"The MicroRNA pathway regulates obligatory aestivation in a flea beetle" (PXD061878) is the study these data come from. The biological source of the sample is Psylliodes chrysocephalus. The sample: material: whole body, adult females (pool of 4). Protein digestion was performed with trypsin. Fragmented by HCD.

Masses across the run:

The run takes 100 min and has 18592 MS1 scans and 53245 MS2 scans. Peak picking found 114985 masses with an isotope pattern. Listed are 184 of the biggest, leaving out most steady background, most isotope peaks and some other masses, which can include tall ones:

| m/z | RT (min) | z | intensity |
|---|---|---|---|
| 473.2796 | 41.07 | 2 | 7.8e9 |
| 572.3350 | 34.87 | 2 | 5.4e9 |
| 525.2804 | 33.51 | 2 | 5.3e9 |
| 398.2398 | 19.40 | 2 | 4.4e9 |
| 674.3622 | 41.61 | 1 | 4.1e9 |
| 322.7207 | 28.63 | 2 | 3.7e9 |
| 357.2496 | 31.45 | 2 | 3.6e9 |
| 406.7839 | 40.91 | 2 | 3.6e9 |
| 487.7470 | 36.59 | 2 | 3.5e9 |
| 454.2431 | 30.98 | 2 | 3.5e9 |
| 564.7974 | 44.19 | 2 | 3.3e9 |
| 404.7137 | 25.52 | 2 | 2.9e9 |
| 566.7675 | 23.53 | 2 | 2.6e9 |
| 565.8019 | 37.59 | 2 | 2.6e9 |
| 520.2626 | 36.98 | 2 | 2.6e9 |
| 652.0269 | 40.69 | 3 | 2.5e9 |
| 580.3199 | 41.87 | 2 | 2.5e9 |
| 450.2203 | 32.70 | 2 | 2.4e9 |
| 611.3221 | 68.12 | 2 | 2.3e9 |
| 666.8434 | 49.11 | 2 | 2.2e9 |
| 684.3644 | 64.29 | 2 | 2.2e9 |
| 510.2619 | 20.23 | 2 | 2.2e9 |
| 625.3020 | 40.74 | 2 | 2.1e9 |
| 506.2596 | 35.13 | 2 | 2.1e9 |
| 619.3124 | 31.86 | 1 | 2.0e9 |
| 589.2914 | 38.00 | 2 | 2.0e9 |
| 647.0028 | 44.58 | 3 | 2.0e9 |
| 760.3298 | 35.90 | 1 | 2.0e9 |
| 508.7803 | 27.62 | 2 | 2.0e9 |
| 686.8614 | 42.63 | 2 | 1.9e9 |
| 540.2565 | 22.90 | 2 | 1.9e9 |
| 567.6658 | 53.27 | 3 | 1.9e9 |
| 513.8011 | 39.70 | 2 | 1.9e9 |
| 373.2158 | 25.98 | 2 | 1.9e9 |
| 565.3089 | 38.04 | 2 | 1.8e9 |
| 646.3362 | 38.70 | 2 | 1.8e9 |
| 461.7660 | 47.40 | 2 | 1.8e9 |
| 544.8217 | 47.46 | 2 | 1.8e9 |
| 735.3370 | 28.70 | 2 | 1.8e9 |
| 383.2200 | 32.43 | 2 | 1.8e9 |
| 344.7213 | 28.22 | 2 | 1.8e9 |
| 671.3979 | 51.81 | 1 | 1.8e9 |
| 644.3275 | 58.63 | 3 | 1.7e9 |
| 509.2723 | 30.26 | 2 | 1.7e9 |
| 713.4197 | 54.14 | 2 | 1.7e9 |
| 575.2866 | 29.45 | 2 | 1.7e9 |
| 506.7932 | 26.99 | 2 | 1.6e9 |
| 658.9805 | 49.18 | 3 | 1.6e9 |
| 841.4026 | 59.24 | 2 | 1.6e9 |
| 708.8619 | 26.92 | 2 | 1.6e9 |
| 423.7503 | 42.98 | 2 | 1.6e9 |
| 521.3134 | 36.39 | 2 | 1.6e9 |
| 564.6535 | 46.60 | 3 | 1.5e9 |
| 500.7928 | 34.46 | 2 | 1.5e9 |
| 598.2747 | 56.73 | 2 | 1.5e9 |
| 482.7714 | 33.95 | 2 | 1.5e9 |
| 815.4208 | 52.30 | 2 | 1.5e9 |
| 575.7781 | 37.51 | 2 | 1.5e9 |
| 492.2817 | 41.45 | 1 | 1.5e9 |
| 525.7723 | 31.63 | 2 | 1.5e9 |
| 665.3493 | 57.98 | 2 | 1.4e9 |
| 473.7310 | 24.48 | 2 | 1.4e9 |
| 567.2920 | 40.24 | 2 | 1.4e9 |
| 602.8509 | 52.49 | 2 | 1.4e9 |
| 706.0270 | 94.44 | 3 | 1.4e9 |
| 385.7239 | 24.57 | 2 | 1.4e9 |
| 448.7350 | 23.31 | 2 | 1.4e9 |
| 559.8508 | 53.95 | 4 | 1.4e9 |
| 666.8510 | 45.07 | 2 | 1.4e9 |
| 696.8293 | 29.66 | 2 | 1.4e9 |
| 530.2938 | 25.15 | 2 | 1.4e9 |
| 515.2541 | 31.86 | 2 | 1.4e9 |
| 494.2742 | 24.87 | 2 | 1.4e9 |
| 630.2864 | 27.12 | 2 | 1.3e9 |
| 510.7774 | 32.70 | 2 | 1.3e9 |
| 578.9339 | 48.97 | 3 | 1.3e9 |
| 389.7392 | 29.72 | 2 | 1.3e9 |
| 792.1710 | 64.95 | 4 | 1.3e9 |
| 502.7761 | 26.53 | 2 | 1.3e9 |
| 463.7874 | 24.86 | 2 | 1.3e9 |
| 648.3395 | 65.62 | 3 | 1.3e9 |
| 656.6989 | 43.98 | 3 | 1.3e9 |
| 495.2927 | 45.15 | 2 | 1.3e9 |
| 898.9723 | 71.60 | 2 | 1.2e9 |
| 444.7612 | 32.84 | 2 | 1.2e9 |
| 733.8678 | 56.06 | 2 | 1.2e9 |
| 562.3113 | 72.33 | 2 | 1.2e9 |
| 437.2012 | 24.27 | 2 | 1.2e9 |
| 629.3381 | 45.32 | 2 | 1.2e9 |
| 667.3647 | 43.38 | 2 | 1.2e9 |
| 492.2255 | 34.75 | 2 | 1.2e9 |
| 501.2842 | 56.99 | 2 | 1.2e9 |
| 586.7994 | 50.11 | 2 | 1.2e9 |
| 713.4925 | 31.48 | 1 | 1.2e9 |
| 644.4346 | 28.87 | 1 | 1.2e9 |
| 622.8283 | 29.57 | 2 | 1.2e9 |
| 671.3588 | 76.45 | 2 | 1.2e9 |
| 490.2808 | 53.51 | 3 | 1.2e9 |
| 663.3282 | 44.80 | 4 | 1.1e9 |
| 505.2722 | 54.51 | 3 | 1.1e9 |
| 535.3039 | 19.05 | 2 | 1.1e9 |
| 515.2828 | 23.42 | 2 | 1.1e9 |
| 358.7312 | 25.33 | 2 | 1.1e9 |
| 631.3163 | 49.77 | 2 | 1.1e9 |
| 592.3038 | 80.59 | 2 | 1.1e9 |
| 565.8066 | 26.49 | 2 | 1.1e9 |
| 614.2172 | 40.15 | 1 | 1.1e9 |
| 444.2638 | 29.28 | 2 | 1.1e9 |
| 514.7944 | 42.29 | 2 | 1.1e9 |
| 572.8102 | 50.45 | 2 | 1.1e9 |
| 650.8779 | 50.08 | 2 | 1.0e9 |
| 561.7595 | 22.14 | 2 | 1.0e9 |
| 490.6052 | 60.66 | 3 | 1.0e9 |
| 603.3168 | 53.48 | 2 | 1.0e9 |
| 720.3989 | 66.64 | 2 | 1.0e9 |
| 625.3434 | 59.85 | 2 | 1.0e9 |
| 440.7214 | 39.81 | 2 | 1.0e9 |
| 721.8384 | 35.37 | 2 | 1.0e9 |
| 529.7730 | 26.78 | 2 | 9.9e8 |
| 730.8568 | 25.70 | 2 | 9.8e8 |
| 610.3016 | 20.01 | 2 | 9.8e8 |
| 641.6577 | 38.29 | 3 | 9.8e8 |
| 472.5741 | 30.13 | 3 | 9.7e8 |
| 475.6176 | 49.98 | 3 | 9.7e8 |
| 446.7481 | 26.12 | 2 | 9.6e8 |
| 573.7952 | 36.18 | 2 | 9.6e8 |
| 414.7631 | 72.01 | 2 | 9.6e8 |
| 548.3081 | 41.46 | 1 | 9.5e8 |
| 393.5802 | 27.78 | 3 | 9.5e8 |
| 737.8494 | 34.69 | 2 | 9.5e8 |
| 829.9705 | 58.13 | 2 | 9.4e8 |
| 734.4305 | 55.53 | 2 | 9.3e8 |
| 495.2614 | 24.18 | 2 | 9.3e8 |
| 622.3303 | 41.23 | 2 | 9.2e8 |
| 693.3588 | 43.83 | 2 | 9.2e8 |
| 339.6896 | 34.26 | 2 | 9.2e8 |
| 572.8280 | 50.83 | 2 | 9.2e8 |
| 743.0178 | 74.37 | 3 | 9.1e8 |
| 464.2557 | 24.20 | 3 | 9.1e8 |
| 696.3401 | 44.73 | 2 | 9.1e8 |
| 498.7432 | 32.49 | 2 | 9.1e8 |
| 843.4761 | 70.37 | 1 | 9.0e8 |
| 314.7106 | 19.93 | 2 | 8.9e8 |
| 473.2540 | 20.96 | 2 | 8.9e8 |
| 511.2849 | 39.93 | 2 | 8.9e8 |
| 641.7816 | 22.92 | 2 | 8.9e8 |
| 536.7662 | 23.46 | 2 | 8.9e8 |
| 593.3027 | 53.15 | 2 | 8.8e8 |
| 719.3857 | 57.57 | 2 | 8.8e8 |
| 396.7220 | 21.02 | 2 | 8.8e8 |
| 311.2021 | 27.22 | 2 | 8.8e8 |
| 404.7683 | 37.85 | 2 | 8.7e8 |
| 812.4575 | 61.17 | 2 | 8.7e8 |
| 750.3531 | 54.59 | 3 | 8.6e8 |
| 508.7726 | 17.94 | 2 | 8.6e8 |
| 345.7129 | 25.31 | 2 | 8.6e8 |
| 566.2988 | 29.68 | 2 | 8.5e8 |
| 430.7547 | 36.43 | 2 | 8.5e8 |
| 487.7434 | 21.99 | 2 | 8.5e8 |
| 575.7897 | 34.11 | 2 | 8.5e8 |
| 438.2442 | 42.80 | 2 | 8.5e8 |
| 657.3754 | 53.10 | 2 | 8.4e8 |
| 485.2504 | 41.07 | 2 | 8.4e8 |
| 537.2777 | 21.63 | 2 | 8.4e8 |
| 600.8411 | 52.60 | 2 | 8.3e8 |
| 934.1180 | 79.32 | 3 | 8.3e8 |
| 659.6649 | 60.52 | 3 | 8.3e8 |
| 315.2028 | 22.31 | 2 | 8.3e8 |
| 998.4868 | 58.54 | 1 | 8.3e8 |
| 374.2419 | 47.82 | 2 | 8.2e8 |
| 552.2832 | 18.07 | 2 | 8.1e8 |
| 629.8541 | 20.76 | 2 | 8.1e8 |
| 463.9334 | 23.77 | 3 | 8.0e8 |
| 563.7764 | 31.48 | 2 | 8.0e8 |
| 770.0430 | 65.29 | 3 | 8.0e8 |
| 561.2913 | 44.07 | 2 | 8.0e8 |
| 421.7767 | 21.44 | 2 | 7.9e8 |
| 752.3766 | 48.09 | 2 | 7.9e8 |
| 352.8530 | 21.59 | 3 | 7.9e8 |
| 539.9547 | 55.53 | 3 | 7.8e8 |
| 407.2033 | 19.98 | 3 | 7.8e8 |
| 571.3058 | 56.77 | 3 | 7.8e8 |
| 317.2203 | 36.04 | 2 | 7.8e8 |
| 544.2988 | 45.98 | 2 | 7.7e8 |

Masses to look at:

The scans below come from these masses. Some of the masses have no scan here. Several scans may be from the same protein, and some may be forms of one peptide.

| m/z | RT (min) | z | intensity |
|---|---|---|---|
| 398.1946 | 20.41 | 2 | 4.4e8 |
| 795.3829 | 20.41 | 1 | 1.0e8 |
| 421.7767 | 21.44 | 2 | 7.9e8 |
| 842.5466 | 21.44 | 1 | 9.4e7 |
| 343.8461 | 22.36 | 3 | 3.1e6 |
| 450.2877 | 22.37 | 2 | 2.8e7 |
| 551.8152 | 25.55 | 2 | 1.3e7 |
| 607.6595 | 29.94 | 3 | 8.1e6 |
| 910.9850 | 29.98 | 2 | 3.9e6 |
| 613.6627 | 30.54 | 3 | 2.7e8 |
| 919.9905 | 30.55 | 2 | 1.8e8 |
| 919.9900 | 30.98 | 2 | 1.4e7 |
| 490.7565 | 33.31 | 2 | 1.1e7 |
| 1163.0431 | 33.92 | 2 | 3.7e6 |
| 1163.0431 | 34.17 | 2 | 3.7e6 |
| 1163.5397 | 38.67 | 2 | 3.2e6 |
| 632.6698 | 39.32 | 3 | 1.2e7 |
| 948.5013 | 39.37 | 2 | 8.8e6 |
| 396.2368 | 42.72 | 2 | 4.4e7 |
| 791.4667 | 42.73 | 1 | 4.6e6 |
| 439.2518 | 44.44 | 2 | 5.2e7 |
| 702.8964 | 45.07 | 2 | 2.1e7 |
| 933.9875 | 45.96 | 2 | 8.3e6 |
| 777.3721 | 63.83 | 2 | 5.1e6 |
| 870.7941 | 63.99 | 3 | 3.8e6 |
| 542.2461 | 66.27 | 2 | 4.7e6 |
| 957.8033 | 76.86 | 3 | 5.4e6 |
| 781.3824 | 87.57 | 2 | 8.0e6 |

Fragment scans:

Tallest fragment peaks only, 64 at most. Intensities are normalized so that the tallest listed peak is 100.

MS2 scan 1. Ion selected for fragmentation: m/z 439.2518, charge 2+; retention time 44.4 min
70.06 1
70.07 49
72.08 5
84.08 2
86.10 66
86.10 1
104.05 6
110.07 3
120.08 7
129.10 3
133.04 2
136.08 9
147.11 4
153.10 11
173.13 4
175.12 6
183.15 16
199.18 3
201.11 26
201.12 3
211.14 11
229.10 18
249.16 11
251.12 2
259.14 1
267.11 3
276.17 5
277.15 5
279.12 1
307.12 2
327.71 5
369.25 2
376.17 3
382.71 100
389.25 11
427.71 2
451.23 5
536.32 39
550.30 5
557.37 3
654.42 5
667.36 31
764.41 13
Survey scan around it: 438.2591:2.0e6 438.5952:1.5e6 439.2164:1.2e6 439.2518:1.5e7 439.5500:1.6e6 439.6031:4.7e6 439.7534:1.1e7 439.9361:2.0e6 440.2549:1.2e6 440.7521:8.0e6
Fragment assignments: 382.71 y6²⁺; 86.10 L/I immonium; 70.07 P immonium; 536.32 y4; 667.36 y5; 201.11 internal PM-CO; 229.10 internal PM; 183.15 a2; 764.41 y6; 211.14 b2; 389.25 y3; 120.08 F immonium; 104.05 M immonium; 175.12 y1; 276.17 y2; 376.17 internal PMF; 251.12 internal MF-CO; 279.12 internal MF; 259.14 y2-NH3
Best match: LPMFLTR, very high
Protein: Cytosolic purine 5'-nucleotidase (PSYICH_LOCUS2257, A0A9P0CLU3)

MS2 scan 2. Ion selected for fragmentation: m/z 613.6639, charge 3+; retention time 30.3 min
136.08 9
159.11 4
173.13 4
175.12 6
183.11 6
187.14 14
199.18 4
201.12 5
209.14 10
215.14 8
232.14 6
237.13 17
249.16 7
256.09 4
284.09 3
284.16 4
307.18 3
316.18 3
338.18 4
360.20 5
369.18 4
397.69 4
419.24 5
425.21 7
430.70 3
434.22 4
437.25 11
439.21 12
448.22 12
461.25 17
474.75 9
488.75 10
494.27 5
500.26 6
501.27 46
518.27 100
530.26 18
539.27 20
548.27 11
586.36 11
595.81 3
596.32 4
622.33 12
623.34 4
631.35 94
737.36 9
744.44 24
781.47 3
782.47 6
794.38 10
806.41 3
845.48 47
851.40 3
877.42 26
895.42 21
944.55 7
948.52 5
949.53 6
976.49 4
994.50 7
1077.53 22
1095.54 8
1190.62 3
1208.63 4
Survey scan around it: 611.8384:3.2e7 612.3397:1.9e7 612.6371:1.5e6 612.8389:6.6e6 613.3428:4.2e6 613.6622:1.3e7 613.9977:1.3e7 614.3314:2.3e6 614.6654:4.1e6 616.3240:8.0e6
Fragment assignments: 518.27 y5; 631.35 y6; 845.48 y8; 501.27 y15³⁺; 877.42 b9-H2O; 744.44 y7; 1077.53 b11-H2O; 895.42 b9; 539.27 b11-H2O²⁺; 237.13 b2; 461.25 y4; 187.14 internal TI-CO; 622.33 b6; 439.21 b9-H2O²⁺; 448.22 b9²⁺; 548.27 b11²⁺; 437.25 b4; 794.38 b8; 209.14 a2; 488.75 b10-H2O²⁺; 737.36 b7; 215.14 internal TI; 1095.54 b11; 944.55 y9; 994.50 b10; 175.12 y1; 500.26 y5-H2O; 232.14 y2; 183.11 internal VT-H2O; 360.20 y3; 201.12 internal VT; 419.24 b4-H2O; 494.27 b5; 338.18 b3; 173.13 internal VT-CO; 369.18 b7²⁺; 1208.63 b12; 397.69 b8²⁺; 596.32 b12-H2O²⁺ iso1; 976.49 b10-H2O; 1190.62 b12-H2O; 595.81 b12-H2O²⁺; 307.18 y6-H2O²⁺; 316.18 y6²⁺
Best match: HVTVGQDGTVTIIGTQGR, very high
Protein: Uncharacterized protein (PSYICH_LOCUS1754, A0A9P0CJC7)

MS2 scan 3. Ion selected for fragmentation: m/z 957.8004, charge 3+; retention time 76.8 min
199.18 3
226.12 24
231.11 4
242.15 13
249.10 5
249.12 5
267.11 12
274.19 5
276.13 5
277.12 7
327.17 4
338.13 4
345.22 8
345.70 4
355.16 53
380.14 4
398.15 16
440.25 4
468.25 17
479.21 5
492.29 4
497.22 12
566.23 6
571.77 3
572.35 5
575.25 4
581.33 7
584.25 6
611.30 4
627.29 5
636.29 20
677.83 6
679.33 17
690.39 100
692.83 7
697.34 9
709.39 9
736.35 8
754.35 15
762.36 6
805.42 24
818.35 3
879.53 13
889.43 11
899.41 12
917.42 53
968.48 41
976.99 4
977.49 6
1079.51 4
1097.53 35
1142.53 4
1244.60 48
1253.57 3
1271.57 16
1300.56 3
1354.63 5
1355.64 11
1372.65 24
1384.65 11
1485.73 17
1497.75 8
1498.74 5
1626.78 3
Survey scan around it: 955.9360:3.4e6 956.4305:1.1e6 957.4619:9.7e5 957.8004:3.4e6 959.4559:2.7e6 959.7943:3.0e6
Fragment assignments: 690.39 y6; 355.16 internal PQE; 917.42 b8; 1244.60 y10; 968.48 y8; 1097.53 y9; 805.42 y7; 226.12 internal PQ; 1372.65 y11; 636.29 b11²⁺; 679.33 b6-H2O; 1485.73 y12; 468.25 internal PQEI; 1271.57 b11; 398.15 b3; 754.35 b7; 242.15 internal LQ; 899.41 b8-H2O; 497.22 b4; 267.11 b2; 1384.65 b12; 1355.64 y11-NH3; 889.43 a8; 709.39 internal PQEILQ; 697.34 b6; 345.22 y3; 1497.75 b13; 736.35 b7-H2O; 277.12 internal FE; 692.83 b12²⁺; 581.33 internal PQEIL; 584.25 b5; 977.49 y16²⁺ iso1; 677.83 y11-H2O²⁺; 274.19 y2; 276.13 internal QF; 627.29 b11-H2O²⁺; 479.21 b4-H2O; 249.10 b2-H2O; 249.12 internal TF; 1142.53 b10; 492.29 y4; 1079.51 y9-H2O; 380.14 b3-H2O; 976.99 y16²⁺; 231.11 internal MV; 345.70 y6²⁺; 1253.57 b11-H2O; 571.77 b10²⁺
Best match: EHMVSIGYPQEILQFEYDPTFAVR via the M+2 peak, very high
Protein: Cytosolic purine 5'-nucleotidase (PSYICH_LOCUS2257, A0A9P0CLU3)

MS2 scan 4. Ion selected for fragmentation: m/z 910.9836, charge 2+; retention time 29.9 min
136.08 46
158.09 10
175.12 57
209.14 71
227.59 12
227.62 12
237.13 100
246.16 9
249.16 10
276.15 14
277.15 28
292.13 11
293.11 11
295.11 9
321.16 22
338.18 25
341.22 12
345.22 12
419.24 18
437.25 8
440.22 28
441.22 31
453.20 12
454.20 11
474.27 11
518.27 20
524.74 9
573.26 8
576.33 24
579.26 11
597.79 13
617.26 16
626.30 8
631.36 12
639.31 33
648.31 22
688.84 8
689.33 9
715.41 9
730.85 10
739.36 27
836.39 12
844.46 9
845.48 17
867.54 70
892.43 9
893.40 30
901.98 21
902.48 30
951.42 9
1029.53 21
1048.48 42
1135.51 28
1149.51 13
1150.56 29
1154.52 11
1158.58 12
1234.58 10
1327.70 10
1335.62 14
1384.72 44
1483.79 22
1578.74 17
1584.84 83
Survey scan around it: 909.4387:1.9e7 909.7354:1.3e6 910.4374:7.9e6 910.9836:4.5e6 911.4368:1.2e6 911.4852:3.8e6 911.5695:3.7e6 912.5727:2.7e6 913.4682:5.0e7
Fragment assignments: 237.13 b2; 1584.84 y16; 209.14 a2; 175.12 y1; 1384.72 y14; 902.48 prec-NH3²⁺; 338.18 b3; 1483.79 y15; 901.98 prec-H2O²⁺; 518.27 y5; 419.24 b4-H2O; 845.48 y8; 1327.70 y13; 158.09 y1-NH3; 437.25 b4
Best match: HVTVGQD[Dehydrated]GTVTIIGTQGR, very low / HVTVGQDGT[Dehydrated]VTIIGTQGR, very low
Protein: Uncharacterized protein (PSYICH_LOCUS1754, A0A9P0CJC7), if the peptide is right

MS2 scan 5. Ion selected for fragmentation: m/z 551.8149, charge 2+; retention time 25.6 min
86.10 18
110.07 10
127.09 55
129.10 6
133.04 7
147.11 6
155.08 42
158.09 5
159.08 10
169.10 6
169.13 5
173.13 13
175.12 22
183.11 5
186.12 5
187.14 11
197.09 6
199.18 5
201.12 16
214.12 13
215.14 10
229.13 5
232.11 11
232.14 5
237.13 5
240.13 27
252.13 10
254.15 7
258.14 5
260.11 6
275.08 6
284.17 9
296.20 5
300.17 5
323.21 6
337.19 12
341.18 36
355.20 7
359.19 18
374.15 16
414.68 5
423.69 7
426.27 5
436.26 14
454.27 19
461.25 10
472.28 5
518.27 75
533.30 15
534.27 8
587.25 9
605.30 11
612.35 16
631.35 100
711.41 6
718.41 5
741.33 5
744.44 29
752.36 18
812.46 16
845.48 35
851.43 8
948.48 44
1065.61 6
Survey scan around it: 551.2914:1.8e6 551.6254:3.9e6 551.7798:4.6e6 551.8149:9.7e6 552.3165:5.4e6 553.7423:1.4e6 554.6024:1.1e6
Relative to scan 2, this peptide measures about 736.35 Da lighter. Shared peaks include that scan's y1, y2, y4, y5, y6, y7 and y8. Moved by the same mass: that scan's b10 to 258.14 (b3 here), b11 to 359.19 (b4 here), b12 to 472.28 (b5 here).
Fragment assignments: 631.35 y6; 518.27 y5; 341.18 b4-H2O; 845.48 y8; 744.44 y7; 240.13 b3-H2O; 175.12 y1; 454.27 b5-H2O; 86.10 L/I immonium; 359.19 b4; 201.12 internal TV; 173.13 internal TV-CO; 187.14 internal TI-CO; 159.08 b2; 215.14 internal TI; 461.25 y4; 472.28 b5; 258.14 b3; 183.11 internal TV-H2O; 232.14 y2; 158.09 y1-NH3
Best match: GTVTIIGTQGR, very high
Protein: Uncharacterized protein (PSYICH_LOCUS1754, A0A9P0CJC7)

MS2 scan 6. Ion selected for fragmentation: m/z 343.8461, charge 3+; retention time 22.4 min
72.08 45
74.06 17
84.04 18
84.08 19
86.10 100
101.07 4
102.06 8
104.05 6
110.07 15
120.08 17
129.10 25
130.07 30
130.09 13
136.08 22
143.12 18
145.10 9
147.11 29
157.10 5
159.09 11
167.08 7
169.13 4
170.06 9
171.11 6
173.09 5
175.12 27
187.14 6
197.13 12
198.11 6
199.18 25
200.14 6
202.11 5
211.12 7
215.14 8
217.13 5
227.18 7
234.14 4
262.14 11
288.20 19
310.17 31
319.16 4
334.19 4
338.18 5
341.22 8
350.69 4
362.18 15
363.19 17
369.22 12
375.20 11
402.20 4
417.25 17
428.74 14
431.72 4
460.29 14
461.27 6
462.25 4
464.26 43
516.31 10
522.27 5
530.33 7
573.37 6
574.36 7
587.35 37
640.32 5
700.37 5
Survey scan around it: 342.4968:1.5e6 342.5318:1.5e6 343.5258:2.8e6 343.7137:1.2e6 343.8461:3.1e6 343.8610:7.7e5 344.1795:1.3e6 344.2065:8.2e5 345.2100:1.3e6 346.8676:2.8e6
Fragment assignments: no assignments
Best match: no peptide assigned

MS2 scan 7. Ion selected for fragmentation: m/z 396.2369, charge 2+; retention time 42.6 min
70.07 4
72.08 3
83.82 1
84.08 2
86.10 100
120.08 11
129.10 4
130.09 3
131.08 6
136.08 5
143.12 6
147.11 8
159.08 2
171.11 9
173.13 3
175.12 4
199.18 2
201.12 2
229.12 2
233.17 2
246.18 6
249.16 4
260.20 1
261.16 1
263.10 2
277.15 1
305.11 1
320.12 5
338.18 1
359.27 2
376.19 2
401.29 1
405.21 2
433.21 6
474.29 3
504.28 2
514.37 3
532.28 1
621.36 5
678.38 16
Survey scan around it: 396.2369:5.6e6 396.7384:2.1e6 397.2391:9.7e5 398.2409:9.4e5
Fragment assignments: 86.10 L/I immonium; 678.38 y6; 120.08 F immonium; 171.11 b2; 147.11 y1; 433.21 b4; 246.18 y2; 143.12 a2; 320.12 internal GFD; 621.36 y5; 129.10 y1-H2O; 130.09 y1-NH3; 474.29 y4; 72.08 V immonium; 376.19 internal FDL; 405.21 a4; 359.27 y3; 84.08 K-NH3 immonium; 201.12 internal DL-CO; 229.12 internal DL; 263.10 internal FD
Best match: LGFDLVK, very high
Protein: Cytosolic purine 5'-nucleotidase (PSYICH_LOCUS2257, A0A9P0CLU3)

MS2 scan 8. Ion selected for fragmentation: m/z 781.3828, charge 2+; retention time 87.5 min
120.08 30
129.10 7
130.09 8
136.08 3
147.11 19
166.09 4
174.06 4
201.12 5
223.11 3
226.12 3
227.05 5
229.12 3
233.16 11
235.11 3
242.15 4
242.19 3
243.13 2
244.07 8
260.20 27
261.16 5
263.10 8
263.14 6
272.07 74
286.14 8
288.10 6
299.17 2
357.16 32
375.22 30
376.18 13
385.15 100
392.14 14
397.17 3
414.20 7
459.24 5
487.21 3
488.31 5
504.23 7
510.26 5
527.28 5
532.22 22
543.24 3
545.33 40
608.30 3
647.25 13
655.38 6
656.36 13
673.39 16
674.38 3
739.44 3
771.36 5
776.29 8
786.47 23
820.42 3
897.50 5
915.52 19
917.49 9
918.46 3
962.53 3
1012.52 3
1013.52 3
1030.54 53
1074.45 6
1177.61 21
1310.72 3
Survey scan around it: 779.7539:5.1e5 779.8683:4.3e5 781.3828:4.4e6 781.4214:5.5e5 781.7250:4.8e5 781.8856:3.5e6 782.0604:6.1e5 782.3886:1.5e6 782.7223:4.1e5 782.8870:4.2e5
Fragment assignments: 385.15 b3; 272.07 b2; 1030.54 y9; 545.33 y5; 357.16 a3; 120.08 F immonium; 375.22 y3; 260.20 y2; 786.47 y7; 532.22 b4; 1177.61 y10; 147.11 y1; 915.52 y8; 673.39 y6; 392.14 internal FDE; 647.25 b5; 376.18 internal LFD; 656.36 y6-NH3; 233.16 internal LF-CO; 130.09 y1-NH3; 263.10 internal FD; 776.29 b6; 244.07 a2; 286.14 internal GLD; 414.20 internal QGLD; 129.10 y1-H2O; 504.23 a4; 1074.45 b9; 655.38 y6-H2O; 261.16 internal LF; 488.31 y4; 201.12 internal LD-CO; 897.50 y8-H2O; 242.15 internal LQ; 1013.52 y9-NH3; 1012.52 y9-H2O; 242.19 y2-H2O; 235.11 internal FD-CO; 229.12 internal LD; 243.13 internal EL; 299.17 internal LQG
Best match: C[Carbamidomethyl]Q[Ammonia-loss]LFDELQGLDIK, moderate
Protein: Cytosolic purine 5'-nucleotidase (PSYICH_LOCUS2257, A0A9P0CLU3), if the peptide is right

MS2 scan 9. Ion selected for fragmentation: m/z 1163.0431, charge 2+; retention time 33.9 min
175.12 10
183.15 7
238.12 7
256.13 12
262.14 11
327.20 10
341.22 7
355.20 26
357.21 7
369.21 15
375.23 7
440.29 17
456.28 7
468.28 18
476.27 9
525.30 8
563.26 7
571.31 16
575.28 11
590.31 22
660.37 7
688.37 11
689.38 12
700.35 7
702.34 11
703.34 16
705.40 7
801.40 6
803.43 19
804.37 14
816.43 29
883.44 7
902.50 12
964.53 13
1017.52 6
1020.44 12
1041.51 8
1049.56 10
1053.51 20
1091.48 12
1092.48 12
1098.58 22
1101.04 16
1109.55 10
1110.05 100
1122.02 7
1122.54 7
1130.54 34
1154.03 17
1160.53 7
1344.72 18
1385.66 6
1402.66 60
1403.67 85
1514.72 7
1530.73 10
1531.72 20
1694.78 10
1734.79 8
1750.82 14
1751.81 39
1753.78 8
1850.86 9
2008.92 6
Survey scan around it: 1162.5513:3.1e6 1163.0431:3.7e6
Fragment assignments: 1130.54 prec-CH4SO²⁺; 590.31 y5; 803.43 y7; 1154.03 prec-NH3²⁺; 571.31 b5; 804.37 y14-NH3²⁺; 689.38 y6; 902.50 y8; 262.14 y2; 476.27 y4; 1734.79 b15; 1753.78 y15; 375.23 y3; 456.28 b4; 700.35 b6; 357.21 b3; 1160.53 b10; 801.40 b7; 1017.52 y9
Best match: KVEVDETNNMM[Oxidation]DVNVNTLDK via the M+1 peak, high / KVEVDETNNM[Oxidation]MDVNVNTLDK via the M+1 peak, very low
Protein: Uncharacterized protein (PSYICH_LOCUS1754, A0A9P0CJC7)

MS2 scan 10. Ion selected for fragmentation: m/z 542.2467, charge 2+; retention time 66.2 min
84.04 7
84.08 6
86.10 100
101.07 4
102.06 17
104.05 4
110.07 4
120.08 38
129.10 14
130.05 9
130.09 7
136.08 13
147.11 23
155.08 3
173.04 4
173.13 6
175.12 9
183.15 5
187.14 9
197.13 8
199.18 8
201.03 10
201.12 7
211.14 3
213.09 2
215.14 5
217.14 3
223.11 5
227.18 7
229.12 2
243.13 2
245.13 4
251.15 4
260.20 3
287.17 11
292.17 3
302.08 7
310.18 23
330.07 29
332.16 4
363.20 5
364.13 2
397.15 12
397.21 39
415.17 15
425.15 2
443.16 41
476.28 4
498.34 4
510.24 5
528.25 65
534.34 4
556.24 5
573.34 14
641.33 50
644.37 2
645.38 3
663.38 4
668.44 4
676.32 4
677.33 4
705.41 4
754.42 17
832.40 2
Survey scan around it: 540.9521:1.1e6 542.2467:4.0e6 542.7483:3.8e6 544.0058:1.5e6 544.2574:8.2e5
Fragment assignments: 86.10 L/I immonium; 528.25 y4; 641.33 y5; 443.16 b4; 397.21 y3; 330.07 b3; 147.11 y1; 310.18 y2; 102.06 E immonium; 754.42 y6; 415.17 a4; 129.10 y1-H2O; 136.08 Y immonium; 201.03 b2; 199.18 internal LL-CO; 130.09 y1-NH3; 84.04 E-H2O immonium; 302.08 a3; 227.18 internal LL; 84.08 K-NH3 immonium; 510.24 y4-H2O; 556.24 b5; 215.14 internal EL-CO; 104.05 M immonium; 173.04 a2; 245.13 internal LM; 332.16 internal LMS; 217.14 internal LM-CO; 292.17 y2-H2O; 425.15 b4-H2O; 243.13 internal EL
Best match: C[Pyro-carbamidomethyl]GELLMSYK, moderate
Protein: Cytosolic purine 5'-nucleotidase (PSYICH_LOCUS2257, A0A9P0CLU3), if the peptide is right

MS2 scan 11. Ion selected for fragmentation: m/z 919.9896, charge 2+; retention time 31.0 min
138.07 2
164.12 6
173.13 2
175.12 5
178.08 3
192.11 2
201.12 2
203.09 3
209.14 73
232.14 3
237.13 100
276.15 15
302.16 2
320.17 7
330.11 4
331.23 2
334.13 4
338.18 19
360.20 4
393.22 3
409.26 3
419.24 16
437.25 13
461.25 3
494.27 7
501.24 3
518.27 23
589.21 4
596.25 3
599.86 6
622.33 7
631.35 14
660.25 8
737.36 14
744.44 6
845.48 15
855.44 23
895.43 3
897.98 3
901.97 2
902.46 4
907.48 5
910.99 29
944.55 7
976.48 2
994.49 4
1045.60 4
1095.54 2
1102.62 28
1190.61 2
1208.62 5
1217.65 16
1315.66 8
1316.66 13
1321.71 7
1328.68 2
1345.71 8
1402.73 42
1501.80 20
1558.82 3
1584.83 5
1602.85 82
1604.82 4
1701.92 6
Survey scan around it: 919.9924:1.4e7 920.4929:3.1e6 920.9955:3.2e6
Same neutral mass as scan 2, in a different charge state. The peaks in common include scan 2's y2, y3, y4, y5, y6, y7, y8 and y9.
Fragment assignments: 237.13 b2; 1602.85 y16; 209.14 a2; 1402.73 y14; 910.99 prec-H2O²⁺; 1102.62 y11; 518.27 y5; 1501.80 y15; 338.18 b3; 419.24 b4-H2O; 1217.65 y12; 845.48 y8; 737.36 b7; 631.35 y6; 437.25 b4; 1345.71 y13; 622.33 b6; 494.27 b5; 944.55 y9; 320.17 b3-H2O; 1321.71 b13; 1701.92 y17; 744.44 y7; 1584.83 y16-H2O; 175.12 y1; 1208.62 b12; 994.49 b10; 360.20 y3; 1045.60 y10; 409.26 a4; 895.43 b9; 461.25 y4; 501.24 y5-NH3; 232.14 y2; 1190.61 b12-H2O; 201.12 internal VT; 1328.68 y13-NH3; 1095.54 b11; 976.48 b10-H2O; 173.13 internal VT-CO
Best match: HVTVGQDGTVTIIGTQGR, very high
Protein: Uncharacterized protein (PSYICH_LOCUS1754, A0A9P0CJC7)

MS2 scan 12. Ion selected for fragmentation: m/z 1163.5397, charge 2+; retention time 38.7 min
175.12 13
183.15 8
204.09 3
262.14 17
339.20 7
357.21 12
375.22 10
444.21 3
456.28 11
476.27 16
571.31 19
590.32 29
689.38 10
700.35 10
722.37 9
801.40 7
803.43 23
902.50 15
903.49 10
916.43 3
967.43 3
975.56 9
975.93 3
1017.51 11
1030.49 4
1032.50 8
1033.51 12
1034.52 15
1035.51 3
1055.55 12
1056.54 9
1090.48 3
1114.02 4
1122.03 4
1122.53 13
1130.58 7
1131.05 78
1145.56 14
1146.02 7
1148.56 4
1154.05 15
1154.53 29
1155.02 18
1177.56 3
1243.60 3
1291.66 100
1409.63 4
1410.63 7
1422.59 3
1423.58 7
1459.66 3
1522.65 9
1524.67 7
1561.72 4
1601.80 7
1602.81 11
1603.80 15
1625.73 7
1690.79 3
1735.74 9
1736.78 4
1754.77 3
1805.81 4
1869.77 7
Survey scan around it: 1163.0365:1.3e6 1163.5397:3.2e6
Fragment assignments: 590.32 y5; 1154.53 prec-NH3²⁺; 803.43 y7; 571.31 b5; 262.14 y2; 476.27 y4; 1154.05 prec-H2O²⁺; 902.50 y8; 357.21 b3; 456.28 b4; 1017.51 y9; 375.22 y3; 700.35 b6; 689.38 y6; 1522.65 b13; 1735.74 b15; 1524.67 y13; 339.20 b3-H2O; 1423.58 b12; 1625.73 y14; 1410.63 y12 iso1; 1869.77 y16; 801.40 b7; 1030.49 b9; 1409.63 y12; 1561.72 y14-CH4SO; 1736.78 y15-H2O; 1148.56 y10; 916.43 b8; 1090.48 y19-NH3²⁺; 444.21 internal NTLD; 975.93 b17²⁺; 967.43 b17-NH3²⁺; 1754.77 y15
Best match: KVEVDETN[Deamidated]NM[Oxidation]MDVNVNTLDK via the M+1 peak, moderate / KVEVDETNN[Deamidated]M[Oxidation]MDVNVNTLDK via the M+1 peak, very low
Protein: Uncharacterized protein (PSYICH_LOCUS1754, A0A9P0CJC7)

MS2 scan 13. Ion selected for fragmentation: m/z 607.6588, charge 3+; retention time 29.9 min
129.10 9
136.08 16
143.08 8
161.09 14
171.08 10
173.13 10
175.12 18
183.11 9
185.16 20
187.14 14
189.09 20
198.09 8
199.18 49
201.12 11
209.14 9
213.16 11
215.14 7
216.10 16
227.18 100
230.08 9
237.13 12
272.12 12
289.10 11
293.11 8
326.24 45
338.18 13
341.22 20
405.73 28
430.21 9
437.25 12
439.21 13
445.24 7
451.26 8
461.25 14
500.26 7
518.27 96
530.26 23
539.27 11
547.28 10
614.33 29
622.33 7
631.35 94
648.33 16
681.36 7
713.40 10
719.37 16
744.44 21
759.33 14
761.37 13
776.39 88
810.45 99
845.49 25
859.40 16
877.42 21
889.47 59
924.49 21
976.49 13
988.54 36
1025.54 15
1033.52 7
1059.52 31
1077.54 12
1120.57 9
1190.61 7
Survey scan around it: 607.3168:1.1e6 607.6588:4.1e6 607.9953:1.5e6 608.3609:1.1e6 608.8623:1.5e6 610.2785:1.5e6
Compared with scan 11, the neutral mass is about 18.01 Da lighter. The peaks in common include that scan's b4, b6, y1, y4, y5, y6, y7 and y8. Shifted by that mass: scan 11's b9 to 877.42, b10 to 976.49, b11 to 1077.54.
Fragment assignments: 518.27 y5; 631.35 y6; 1059.52 b11-H2O; 614.33 y6-NH3; 845.49 y8; 530.26 b11-H2O²⁺; 877.42 b9; 744.44 y7; 175.12 y1; 859.40 b9-H2O; 461.25 y4; 976.49 b10; 338.18 b3; 439.21 b9²⁺; 1077.54 b11; 237.13 b2; 437.25 b4; 539.27 b11²⁺; 209.14 a2; 430.21 b9-H2O²⁺; 500.26 y5-H2O; 622.33 b6
Best match: HVTVGQD[Dehydrated]GTVTIIGTQGR, low / HVTVGQDGT[Dehydrated]VTIIGTQGR, very low
Protein: Uncharacterized protein (PSYICH_LOCUS1754, A0A9P0CJC7)

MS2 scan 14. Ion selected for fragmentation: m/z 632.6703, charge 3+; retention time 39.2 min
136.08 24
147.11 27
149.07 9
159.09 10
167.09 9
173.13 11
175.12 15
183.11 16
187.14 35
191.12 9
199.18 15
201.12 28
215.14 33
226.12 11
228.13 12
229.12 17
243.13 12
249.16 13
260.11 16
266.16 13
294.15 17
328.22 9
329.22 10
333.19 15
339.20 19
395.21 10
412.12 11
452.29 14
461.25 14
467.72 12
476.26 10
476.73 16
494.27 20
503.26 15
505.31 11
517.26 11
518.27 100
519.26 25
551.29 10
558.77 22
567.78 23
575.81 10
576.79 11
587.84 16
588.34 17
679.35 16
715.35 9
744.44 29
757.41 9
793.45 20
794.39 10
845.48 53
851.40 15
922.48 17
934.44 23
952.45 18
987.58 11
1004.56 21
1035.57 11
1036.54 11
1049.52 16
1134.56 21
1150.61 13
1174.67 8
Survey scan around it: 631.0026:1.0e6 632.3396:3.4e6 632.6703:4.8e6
Fragment assignments: 518.27 y5; 845.48 y8; 187.14 internal TI-CO; 215.14 internal TI; 744.44 y7; 201.12 internal VT; 567.78 b11-H2O²⁺; 934.44 b9-H2O; 1134.56 b11-H2O; 494.27 b4; 952.45 b9; 294.15 b2; 476.73 b9²⁺; 679.35 b6; 183.11 internal VT-H2O; 175.12 y1; 851.40 b8; 461.25 y4; 266.16 a2; 467.72 b9-H2O²⁺; 517.26 b10-H2O²⁺; 576.79 b11²⁺; 173.13 internal VT-CO; 476.26 b4-H2O; 794.39 b7; 551.29 b5; 395.21 b3; 328.22 internal TII; 167.09 a1
Best match: [Carbamidomethyl]-HVTVGQDGTVTIIGTQGR, very low / H[Carbamidomethyl]VTVGQDGTVTIIGTQGR, very low
Protein: Uncharacterized protein (PSYICH_LOCUS1754, A0A9P0CJC7), if the peptide is right

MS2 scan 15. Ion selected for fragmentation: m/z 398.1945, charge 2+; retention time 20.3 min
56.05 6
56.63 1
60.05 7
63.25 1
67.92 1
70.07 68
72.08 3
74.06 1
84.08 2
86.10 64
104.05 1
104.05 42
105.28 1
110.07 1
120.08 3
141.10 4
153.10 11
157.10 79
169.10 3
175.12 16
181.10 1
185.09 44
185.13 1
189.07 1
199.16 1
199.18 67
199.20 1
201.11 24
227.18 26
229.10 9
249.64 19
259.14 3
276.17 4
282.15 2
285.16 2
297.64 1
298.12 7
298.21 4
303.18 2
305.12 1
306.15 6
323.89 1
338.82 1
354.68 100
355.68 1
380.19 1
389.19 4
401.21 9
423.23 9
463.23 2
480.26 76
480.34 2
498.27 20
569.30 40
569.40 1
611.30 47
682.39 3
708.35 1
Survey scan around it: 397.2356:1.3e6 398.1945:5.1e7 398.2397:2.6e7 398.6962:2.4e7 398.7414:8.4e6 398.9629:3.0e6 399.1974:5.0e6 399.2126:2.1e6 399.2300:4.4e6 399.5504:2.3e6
Fragment assignments: 354.68 y6²⁺; 157.10 a2; 480.26 y4; 70.07 P immonium; 611.30 y5; 185.09 b2; 104.05 M immonium; 201.11 internal PM-CO; 175.12 y1; 229.10 internal PM; 423.23 y3; 60.05 a1; 298.12 b3-H2O; 306.15 y5²⁺; 276.17 y2; 389.19 prec-H2O²⁺; 259.14 y2-NH3; 120.08 F immonium; 463.23 y4-NH3; 74.06 T immonium; 189.07 internal MG; 708.35 y6; 297.64 y5-NH3²⁺
Best match: SPMGFTR, very high
Protein: Uncharacterized protein (PSYICH_LOCUS1754, A0A9P0CJC7)

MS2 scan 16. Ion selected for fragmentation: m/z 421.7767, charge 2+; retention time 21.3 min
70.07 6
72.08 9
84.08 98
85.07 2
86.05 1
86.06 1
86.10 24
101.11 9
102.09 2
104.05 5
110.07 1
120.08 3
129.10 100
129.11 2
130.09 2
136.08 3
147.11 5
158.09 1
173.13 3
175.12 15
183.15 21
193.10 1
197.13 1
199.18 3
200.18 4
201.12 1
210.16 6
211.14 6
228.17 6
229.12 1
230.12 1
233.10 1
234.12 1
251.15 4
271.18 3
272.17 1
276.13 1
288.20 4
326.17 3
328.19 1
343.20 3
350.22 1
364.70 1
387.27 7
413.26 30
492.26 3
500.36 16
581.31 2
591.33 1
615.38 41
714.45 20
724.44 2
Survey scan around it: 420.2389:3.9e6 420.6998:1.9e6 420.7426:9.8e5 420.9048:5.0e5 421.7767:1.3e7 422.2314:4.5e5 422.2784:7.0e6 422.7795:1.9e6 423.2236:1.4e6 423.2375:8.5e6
Fragment assignments: 84.08 K-NH3 immonium; 615.38 y5; 413.26 prec-NH3²⁺; 86.10 L/I immonium; 714.45 y6; 500.36 y4; 175.12 y1; 72.08 V immonium; 101.11 a1; 387.27 y3; 228.17 b2; 211.14 b2-NH3; 210.16 b2-H2O; 288.20 y2; 200.18 a2; 326.17 b3-NH3; 343.20 b3; 271.18 y2-NH3; 158.09 y1-NH3; 328.19 internal VDI; 201.12 internal DI-CO; 229.12 internal DI
Best match: KVDIVLR, very high
Protein: Uncharacterized protein (PSYICH_LOCUS1754, A0A9P0CJC7)

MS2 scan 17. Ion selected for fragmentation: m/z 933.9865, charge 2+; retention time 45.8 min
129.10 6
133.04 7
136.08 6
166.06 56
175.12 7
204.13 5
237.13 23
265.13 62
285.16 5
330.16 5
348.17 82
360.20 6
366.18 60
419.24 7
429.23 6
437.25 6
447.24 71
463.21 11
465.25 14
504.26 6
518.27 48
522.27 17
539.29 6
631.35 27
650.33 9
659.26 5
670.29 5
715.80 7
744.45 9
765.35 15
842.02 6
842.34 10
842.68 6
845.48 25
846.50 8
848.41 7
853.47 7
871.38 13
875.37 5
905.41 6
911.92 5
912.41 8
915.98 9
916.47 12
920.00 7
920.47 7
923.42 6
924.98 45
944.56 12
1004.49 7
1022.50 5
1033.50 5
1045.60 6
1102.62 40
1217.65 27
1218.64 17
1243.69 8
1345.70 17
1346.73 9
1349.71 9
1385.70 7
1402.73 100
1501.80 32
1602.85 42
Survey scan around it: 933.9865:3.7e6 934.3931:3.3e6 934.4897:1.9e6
Compared with scan 2, this peptide measures about 27.99 Da heavier. Recurring here: that scan's y1, y3, y5, y6, y7, y8 and y9. Moved by the same mass: scan 2's b2 to 265.13, b3 to 366.18, b4 to 465.25, b5 to 522.27, b6 to 650.33.
Fragment assignments: 1402.73 y14; 348.17 b3-H2O; 447.24 b4-H2O; 265.13 b2; 366.18 b3; 166.06 b1; 518.27 y5; 924.98 prec-H2O²⁺; 1602.85 y16; 1102.62 y11; 1501.80 y15; 1217.65 y12; 631.35 y6; 845.48 y8; 237.13 a2; 1345.70 y13; 522.27 b5; 765.35 b7; 465.25 b4; 944.56 y9; 744.45 y7; 1349.71 b13; 650.33 b6; 1385.70 y14-NH3; 1004.49 b10-H2O; 175.12 y1; 1045.60 y10; 905.41 b9-H2O; 360.20 y3; 437.25 a4; 923.42 b9; 504.26 b5-H2O; 1022.50 b10; 285.16 internal VGQ
Best match: [Formyl]-HVTVGQDGTVTIIGTQGR, high
Protein: Uncharacterized protein (PSYICH_LOCUS1754, A0A9P0CJC7)

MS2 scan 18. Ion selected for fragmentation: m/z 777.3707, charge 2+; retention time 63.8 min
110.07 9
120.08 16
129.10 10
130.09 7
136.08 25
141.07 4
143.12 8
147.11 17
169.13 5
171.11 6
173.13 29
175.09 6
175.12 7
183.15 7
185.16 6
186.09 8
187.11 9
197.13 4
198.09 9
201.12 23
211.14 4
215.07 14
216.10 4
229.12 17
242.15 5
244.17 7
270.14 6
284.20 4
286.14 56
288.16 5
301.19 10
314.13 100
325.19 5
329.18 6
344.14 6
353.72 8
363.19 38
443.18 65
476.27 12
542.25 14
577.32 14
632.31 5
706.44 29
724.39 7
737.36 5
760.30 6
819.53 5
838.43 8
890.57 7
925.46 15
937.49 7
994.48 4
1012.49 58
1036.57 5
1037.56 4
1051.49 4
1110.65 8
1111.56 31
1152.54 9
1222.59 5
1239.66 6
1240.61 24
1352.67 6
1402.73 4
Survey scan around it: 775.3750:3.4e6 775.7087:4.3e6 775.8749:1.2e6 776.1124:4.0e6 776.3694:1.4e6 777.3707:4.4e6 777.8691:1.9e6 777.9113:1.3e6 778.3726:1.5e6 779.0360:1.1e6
Fragment assignments: 147.11 y1; 120.08 F immonium; 129.10 y1-H2O; 244.17 y2; 937.49 y8; 130.09 y1-NH3; 737.36 y6
Best match: AN[Deamidated]EGPFSLMTNFPK, low
Protein: UBX domain-containing protein 1 (PSYICH_LOCUS1578, A0A9P0CKE5), if the peptide is right

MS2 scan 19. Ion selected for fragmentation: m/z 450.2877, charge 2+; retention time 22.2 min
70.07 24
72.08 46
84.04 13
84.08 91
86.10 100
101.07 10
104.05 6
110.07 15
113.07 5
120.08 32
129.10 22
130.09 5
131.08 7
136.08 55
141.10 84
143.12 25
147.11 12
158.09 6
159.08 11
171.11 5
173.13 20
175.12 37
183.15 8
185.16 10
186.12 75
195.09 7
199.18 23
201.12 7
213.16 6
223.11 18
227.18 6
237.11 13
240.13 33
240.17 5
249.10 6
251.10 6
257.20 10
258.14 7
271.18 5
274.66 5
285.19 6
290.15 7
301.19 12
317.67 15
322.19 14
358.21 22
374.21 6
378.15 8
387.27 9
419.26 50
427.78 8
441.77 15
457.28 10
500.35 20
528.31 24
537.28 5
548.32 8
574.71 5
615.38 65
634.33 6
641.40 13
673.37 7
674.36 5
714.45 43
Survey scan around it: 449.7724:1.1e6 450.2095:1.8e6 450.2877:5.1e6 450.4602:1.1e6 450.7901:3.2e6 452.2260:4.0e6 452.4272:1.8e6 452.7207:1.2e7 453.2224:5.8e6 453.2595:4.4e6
Relative to scan 16, this peptide measures about 57.02 Da heavier. The peaks in common include scan 16's y1, y3, y4, y5 and y6. Shifted by that mass: that scan's b2 to 285.19.
Fragment assignments: 86.10 L/I immonium; 84.08 K-NH3 immonium; 186.12 b1; 615.38 y5; 72.08 V immonium; 714.45 y6; 175.12 y1; 500.35 y4; 441.77 prec-NH3²⁺; 257.20 a2; 387.27 y3; 158.09 y1-NH3; 285.19 b2; 271.18 y2-NH3
Best match: [Carbamidomethyl]-KVDIVLR, moderate / K[Carbamidomethyl]VDIVLR, very low
Protein: Uncharacterized protein (PSYICH_LOCUS1754, A0A9P0CJC7)

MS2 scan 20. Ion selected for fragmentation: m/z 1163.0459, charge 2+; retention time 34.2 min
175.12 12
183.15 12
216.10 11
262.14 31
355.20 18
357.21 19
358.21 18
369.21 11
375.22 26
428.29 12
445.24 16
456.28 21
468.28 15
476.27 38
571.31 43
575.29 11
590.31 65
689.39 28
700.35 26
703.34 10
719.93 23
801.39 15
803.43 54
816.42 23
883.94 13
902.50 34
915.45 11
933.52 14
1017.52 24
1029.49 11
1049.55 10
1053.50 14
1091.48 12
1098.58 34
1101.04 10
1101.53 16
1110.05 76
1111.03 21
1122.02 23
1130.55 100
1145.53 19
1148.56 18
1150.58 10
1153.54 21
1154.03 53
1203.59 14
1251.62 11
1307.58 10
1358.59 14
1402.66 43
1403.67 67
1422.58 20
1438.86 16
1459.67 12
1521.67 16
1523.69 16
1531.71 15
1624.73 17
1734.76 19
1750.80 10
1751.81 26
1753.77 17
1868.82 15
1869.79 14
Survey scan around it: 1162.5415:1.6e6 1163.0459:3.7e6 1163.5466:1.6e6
Fragment assignments: 1130.55 y10-H2O; 590.31 y5; 803.43 y7; 1154.03 prec-NH3²⁺; 571.31 b5; 476.27 y4; 902.50 y8; 262.14 y2; 689.39 y6; 375.22 y3; 700.35 b6; 1017.52 y9; 1153.54 prec-H2O²⁺; 456.28 b4; 1422.58 b12; 357.21 b3; 1734.76 b15; 1148.56 y10; 1753.77 y15; 1624.73 y14; 1523.69 y13; 1521.67 b13; 1868.82 y16; 801.39 b7; 1358.59 b12-CH4SO; 428.29 a4; 915.45 b8; 1029.49 b9; 216.10 internal TN; 1307.58 b11
Best match: KVEVDETNNM[Oxidation]MDVNVNTLDK via the M+1 peak, high / KVEVDETNNMM[Oxidation]DVNVNTLDK via the M+1 peak, very low
Protein: Uncharacterized protein (PSYICH_LOCUS1754, A0A9P0CJC7)

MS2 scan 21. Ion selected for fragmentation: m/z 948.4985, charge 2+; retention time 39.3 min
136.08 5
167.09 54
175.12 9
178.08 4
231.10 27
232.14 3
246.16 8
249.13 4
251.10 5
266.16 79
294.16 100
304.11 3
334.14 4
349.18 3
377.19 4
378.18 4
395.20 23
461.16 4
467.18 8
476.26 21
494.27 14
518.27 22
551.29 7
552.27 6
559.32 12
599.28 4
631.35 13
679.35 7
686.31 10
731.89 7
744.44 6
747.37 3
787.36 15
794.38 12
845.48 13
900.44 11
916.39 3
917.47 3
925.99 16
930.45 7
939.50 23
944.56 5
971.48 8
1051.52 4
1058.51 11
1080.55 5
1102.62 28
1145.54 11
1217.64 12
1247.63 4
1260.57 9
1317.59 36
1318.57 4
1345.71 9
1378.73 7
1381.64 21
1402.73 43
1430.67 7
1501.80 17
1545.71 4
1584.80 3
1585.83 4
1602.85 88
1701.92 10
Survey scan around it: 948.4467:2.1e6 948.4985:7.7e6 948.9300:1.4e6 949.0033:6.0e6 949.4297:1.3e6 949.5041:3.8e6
Against scan 2, this peptide measures about 57.01 Da heavier. Recurring here: scan 2's y1, y2, y5, y6, y7, y8 and y9. Shifted by that mass: scan 2's b2 to 294.16, b3 to 395.20, b4 to 494.27, b5 to 551.29, b6 to 679.35.
Fragment assignments: 294.16 b2; 1602.85 y16; 266.16 a2; 167.09 a1; 1402.73 y14; 1102.62 y11; 395.20 b3; 939.50 prec-H2O²⁺; 518.27 y5; 476.26 b4-H2O; 1501.80 y15; 494.27 b4; 631.35 y6; 845.48 y8; 794.38 b7; 1217.64 y12; 1701.92 y17; 175.12 y1; 1345.71 y13; 551.29 b5; 1378.73 b13; 679.35 b6; 744.44 y7; 944.56 y9; 377.19 b3-H2O; 1051.52 b10; 1585.83 y16-NH3; 1247.63 b12-H2O; 232.14 y2
Best match: [Carbamidomethyl]-HVTVGQDGTVTIIGTQGR, low / H[Carbamidomethyl]VTVGQDGTVTIIGTQGR, very low
Protein: Uncharacterized protein (PSYICH_LOCUS1754, A0A9P0CJC7)

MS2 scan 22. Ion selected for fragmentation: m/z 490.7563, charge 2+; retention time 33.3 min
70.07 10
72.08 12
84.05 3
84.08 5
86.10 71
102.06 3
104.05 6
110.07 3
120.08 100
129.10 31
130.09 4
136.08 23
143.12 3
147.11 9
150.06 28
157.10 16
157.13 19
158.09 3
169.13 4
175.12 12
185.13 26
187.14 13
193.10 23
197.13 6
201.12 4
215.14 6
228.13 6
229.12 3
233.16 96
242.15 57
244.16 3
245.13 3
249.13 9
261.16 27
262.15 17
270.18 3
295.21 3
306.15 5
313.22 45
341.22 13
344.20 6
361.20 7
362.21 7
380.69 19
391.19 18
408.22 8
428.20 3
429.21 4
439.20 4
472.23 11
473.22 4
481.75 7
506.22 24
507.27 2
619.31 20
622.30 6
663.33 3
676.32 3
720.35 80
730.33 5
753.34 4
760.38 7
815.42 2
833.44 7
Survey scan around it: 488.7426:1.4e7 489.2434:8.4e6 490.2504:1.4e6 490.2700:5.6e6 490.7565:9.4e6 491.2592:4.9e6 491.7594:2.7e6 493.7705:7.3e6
Fragment assignments: 120.08 F immonium; 233.16 a2; 720.35 y6; 86.10 L/I immonium; 261.16 b2; 506.22 y4; 619.31 y5; 391.19 y3; 262.15 y2; 187.14 internal LT-CO; 175.12 y1; 408.22 y7-H2O²⁺; 362.21 b3; 481.75 prec-H2O²⁺; 833.44 y7; 197.13 internal LT-H2O; 215.14 internal LT; 344.20 b3-H2O; 201.12 internal LD-CO; 84.05 E-H2O immonium; 229.12 internal LD; 245.13 y2-NH3; 158.09 y1-NH3; 102.06 E immonium; 815.42 y7-H2O
Best match: FLTLDESR, very high
Protein: Cytosolic purine 5'-nucleotidase (PSYICH_LOCUS2257, A0A9P0CLU3)

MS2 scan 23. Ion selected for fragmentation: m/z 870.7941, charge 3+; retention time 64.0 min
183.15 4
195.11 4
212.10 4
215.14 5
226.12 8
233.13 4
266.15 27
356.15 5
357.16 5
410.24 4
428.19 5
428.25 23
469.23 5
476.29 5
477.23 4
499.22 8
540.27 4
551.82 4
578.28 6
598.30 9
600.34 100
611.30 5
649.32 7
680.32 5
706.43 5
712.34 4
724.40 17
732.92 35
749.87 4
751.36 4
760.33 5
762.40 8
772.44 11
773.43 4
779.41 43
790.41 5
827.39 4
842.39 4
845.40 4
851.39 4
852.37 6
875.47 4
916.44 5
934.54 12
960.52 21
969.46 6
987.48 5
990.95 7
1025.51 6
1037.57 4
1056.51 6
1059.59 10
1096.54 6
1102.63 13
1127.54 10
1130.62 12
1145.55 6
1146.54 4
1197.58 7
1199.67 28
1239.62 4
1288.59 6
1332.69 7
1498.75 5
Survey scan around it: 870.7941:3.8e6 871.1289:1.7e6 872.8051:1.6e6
Fragment assignments: 600.34 y12²⁺; 732.92 y15²⁺; 1199.67 y12; 266.15 internal APP; 428.25 y4; 724.40 y7; 1102.63 y11; 934.54 y9; 1127.54 b12-H2O; 226.12 internal PQ; 1056.51 b11-H2O; 969.46 b10-H2O; 1145.55 b12; 476.29 internal PPAPI; 356.15 internal PEE; 611.30 internal PEELAA; 916.44 b9; 469.23 internal PEEL; 987.48 b10; 195.11 internal PP; 845.40 b8; 410.24 y4-H2O; 827.39 b8-H2O; 551.82 y11²⁺; 540.27 internal PEELA
Best match: FGTPEELAAASAPPAPPAPIPQAPPSK via the M+1 peak, high
Protein: UBX domain-containing protein 1 (PSYICH_LOCUS1578, A0A9P0CKE5)

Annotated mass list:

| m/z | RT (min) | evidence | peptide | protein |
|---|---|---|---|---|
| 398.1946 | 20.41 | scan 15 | SPMGFTR | Uncharacterized protein (A0A9P0CJC7) |
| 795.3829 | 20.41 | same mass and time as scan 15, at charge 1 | SPMGFTR | Uncharacterized protein (A0A9P0CJC7) |
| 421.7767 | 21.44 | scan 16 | KVDIVLR | Uncharacterized protein (A0A9P0CJC7) |
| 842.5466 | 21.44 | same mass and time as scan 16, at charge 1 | KVDIVLR | Uncharacterized protein (A0A9P0CJC7) |
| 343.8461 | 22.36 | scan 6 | unlabelled | - |
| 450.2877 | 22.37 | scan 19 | [Carbamidomethyl]-KVDIVLR (site uncertain) | Uncharacterized protein (A0A9P0CJC7) |
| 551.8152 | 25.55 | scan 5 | GTVTIIGTQGR | Uncharacterized protein (A0A9P0CJC7) |
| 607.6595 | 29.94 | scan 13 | HVTVGQD[Dehydrated]GTVTIIGTQGR (site uncertain) | Uncharacterized protein (A0A9P0CJC7) |
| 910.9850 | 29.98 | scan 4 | HVTVGQD[Dehydrated]GTVTIIGTQGR (only a guess) | Uncharacterized protein (A0A9P0CJC7), if the peptide is right |
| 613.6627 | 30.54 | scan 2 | HVTVGQDGTVTIIGTQGR | Uncharacterized protein (A0A9P0CJC7) |
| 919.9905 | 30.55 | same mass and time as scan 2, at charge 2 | HVTVGQDGTVTIIGTQGR | Uncharacterized protein (A0A9P0CJC7) |
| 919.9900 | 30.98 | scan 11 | HVTVGQDGTVTIIGTQGR | Uncharacterized protein (A0A9P0CJC7) |
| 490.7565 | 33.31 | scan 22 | FLTLDESR | Cytosolic purine 5'-nucleotidase (A0A9P0CLU3) |
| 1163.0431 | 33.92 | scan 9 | KVEVDETNNMM[Oxidation]DVNVNTLDK via the M+1 peak (site uncertain) | Uncharacterized protein (A0A9P0CJC7) |
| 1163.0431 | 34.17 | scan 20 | KVEVDETNNM[Oxidation]MDVNVNTLDK via the M+1 peak (site uncertain) | Uncharacterized protein (A0A9P0CJC7) |
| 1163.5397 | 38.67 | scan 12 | KVEVDETN[Deamidated]NM[Oxidation]MDVNVNTLDK via the M+1 peak (uncertain) | Uncharacterized protein (A0A9P0CJC7) |
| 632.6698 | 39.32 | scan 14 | [Carbamidomethyl]-HVTVGQDGTVTIIGTQGR (only a guess) | Uncharacterized protein (A0A9P0CJC7), if the peptide is right |
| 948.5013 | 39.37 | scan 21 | [Carbamidomethyl]-HVTVGQDGTVTIIGTQGR (site uncertain) | Uncharacterized protein (A0A9P0CJC7) |
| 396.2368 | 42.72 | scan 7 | LGFDLVK | Cytosolic purine 5'-nucleotidase (A0A9P0CLU3) |
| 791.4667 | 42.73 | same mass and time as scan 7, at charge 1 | LGFDLVK | Cytosolic purine 5'-nucleotidase (A0A9P0CLU3) |
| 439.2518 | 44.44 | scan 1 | LPMFLTR | Cytosolic purine 5'-nucleotidase (A0A9P0CLU3) |
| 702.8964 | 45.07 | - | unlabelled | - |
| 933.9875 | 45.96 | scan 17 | [Formyl]-HVTVGQDGTVTIIGTQGR | Uncharacterized protein (A0A9P0CJC7) |
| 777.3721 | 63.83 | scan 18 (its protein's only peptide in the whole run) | AN[Deamidated]EGPFSLMTNFPK (only a guess) | UBX domain-containing protein 1 (A0A9P0CKE5), if the peptide is right (rests on one peptide) |
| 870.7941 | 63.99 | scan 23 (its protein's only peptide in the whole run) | FGTPEELAAASAPPAPPAPIPQAPPSK via the M+1 peak | UBX domain-containing protein 1 (A0A9P0CKE5) (rests on one peptide) |
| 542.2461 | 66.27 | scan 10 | C[Pyro-carbamidomethyl]GELLMSYK (uncertain) | Cytosolic purine 5'-nucleotidase (A0A9P0CLU3), if the peptide is right |
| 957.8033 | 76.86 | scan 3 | EHMVSIGYPQEILQFEYDPTFAVR via the M+2 peak | Cytosolic purine 5'-nucleotidase (A0A9P0CLU3) |
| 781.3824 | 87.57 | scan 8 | C[Carbamidomethyl]Q[Ammonia-loss]LFDELQGLDIK (uncertain) | Cytosolic purine 5'-nucleotidase (A0A9P0CLU3), if the peptide is right |

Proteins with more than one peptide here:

- Scans 1, 3, 7 and 22: 4 peptides of Cytosolic purine 5'-nucleotidase (PSYICH_LOCUS2257, A0A9P0CLU3). These scans cover residues 106-136, 179-186 and 269-275 of its 618 residues. Scans 8 and 10 may belong here too.
- Scans 2, 5, 9, 11, 12, 13, 15, 16, 17, 19, 20 and 21: 5 peptides of Uncharacterized protein (PSYICH_LOCUS1754, A0A9P0CJC7). These scans cover residues 23-40 and 53-86 of its 466 residues. Scans 4 and 14 may belong here too.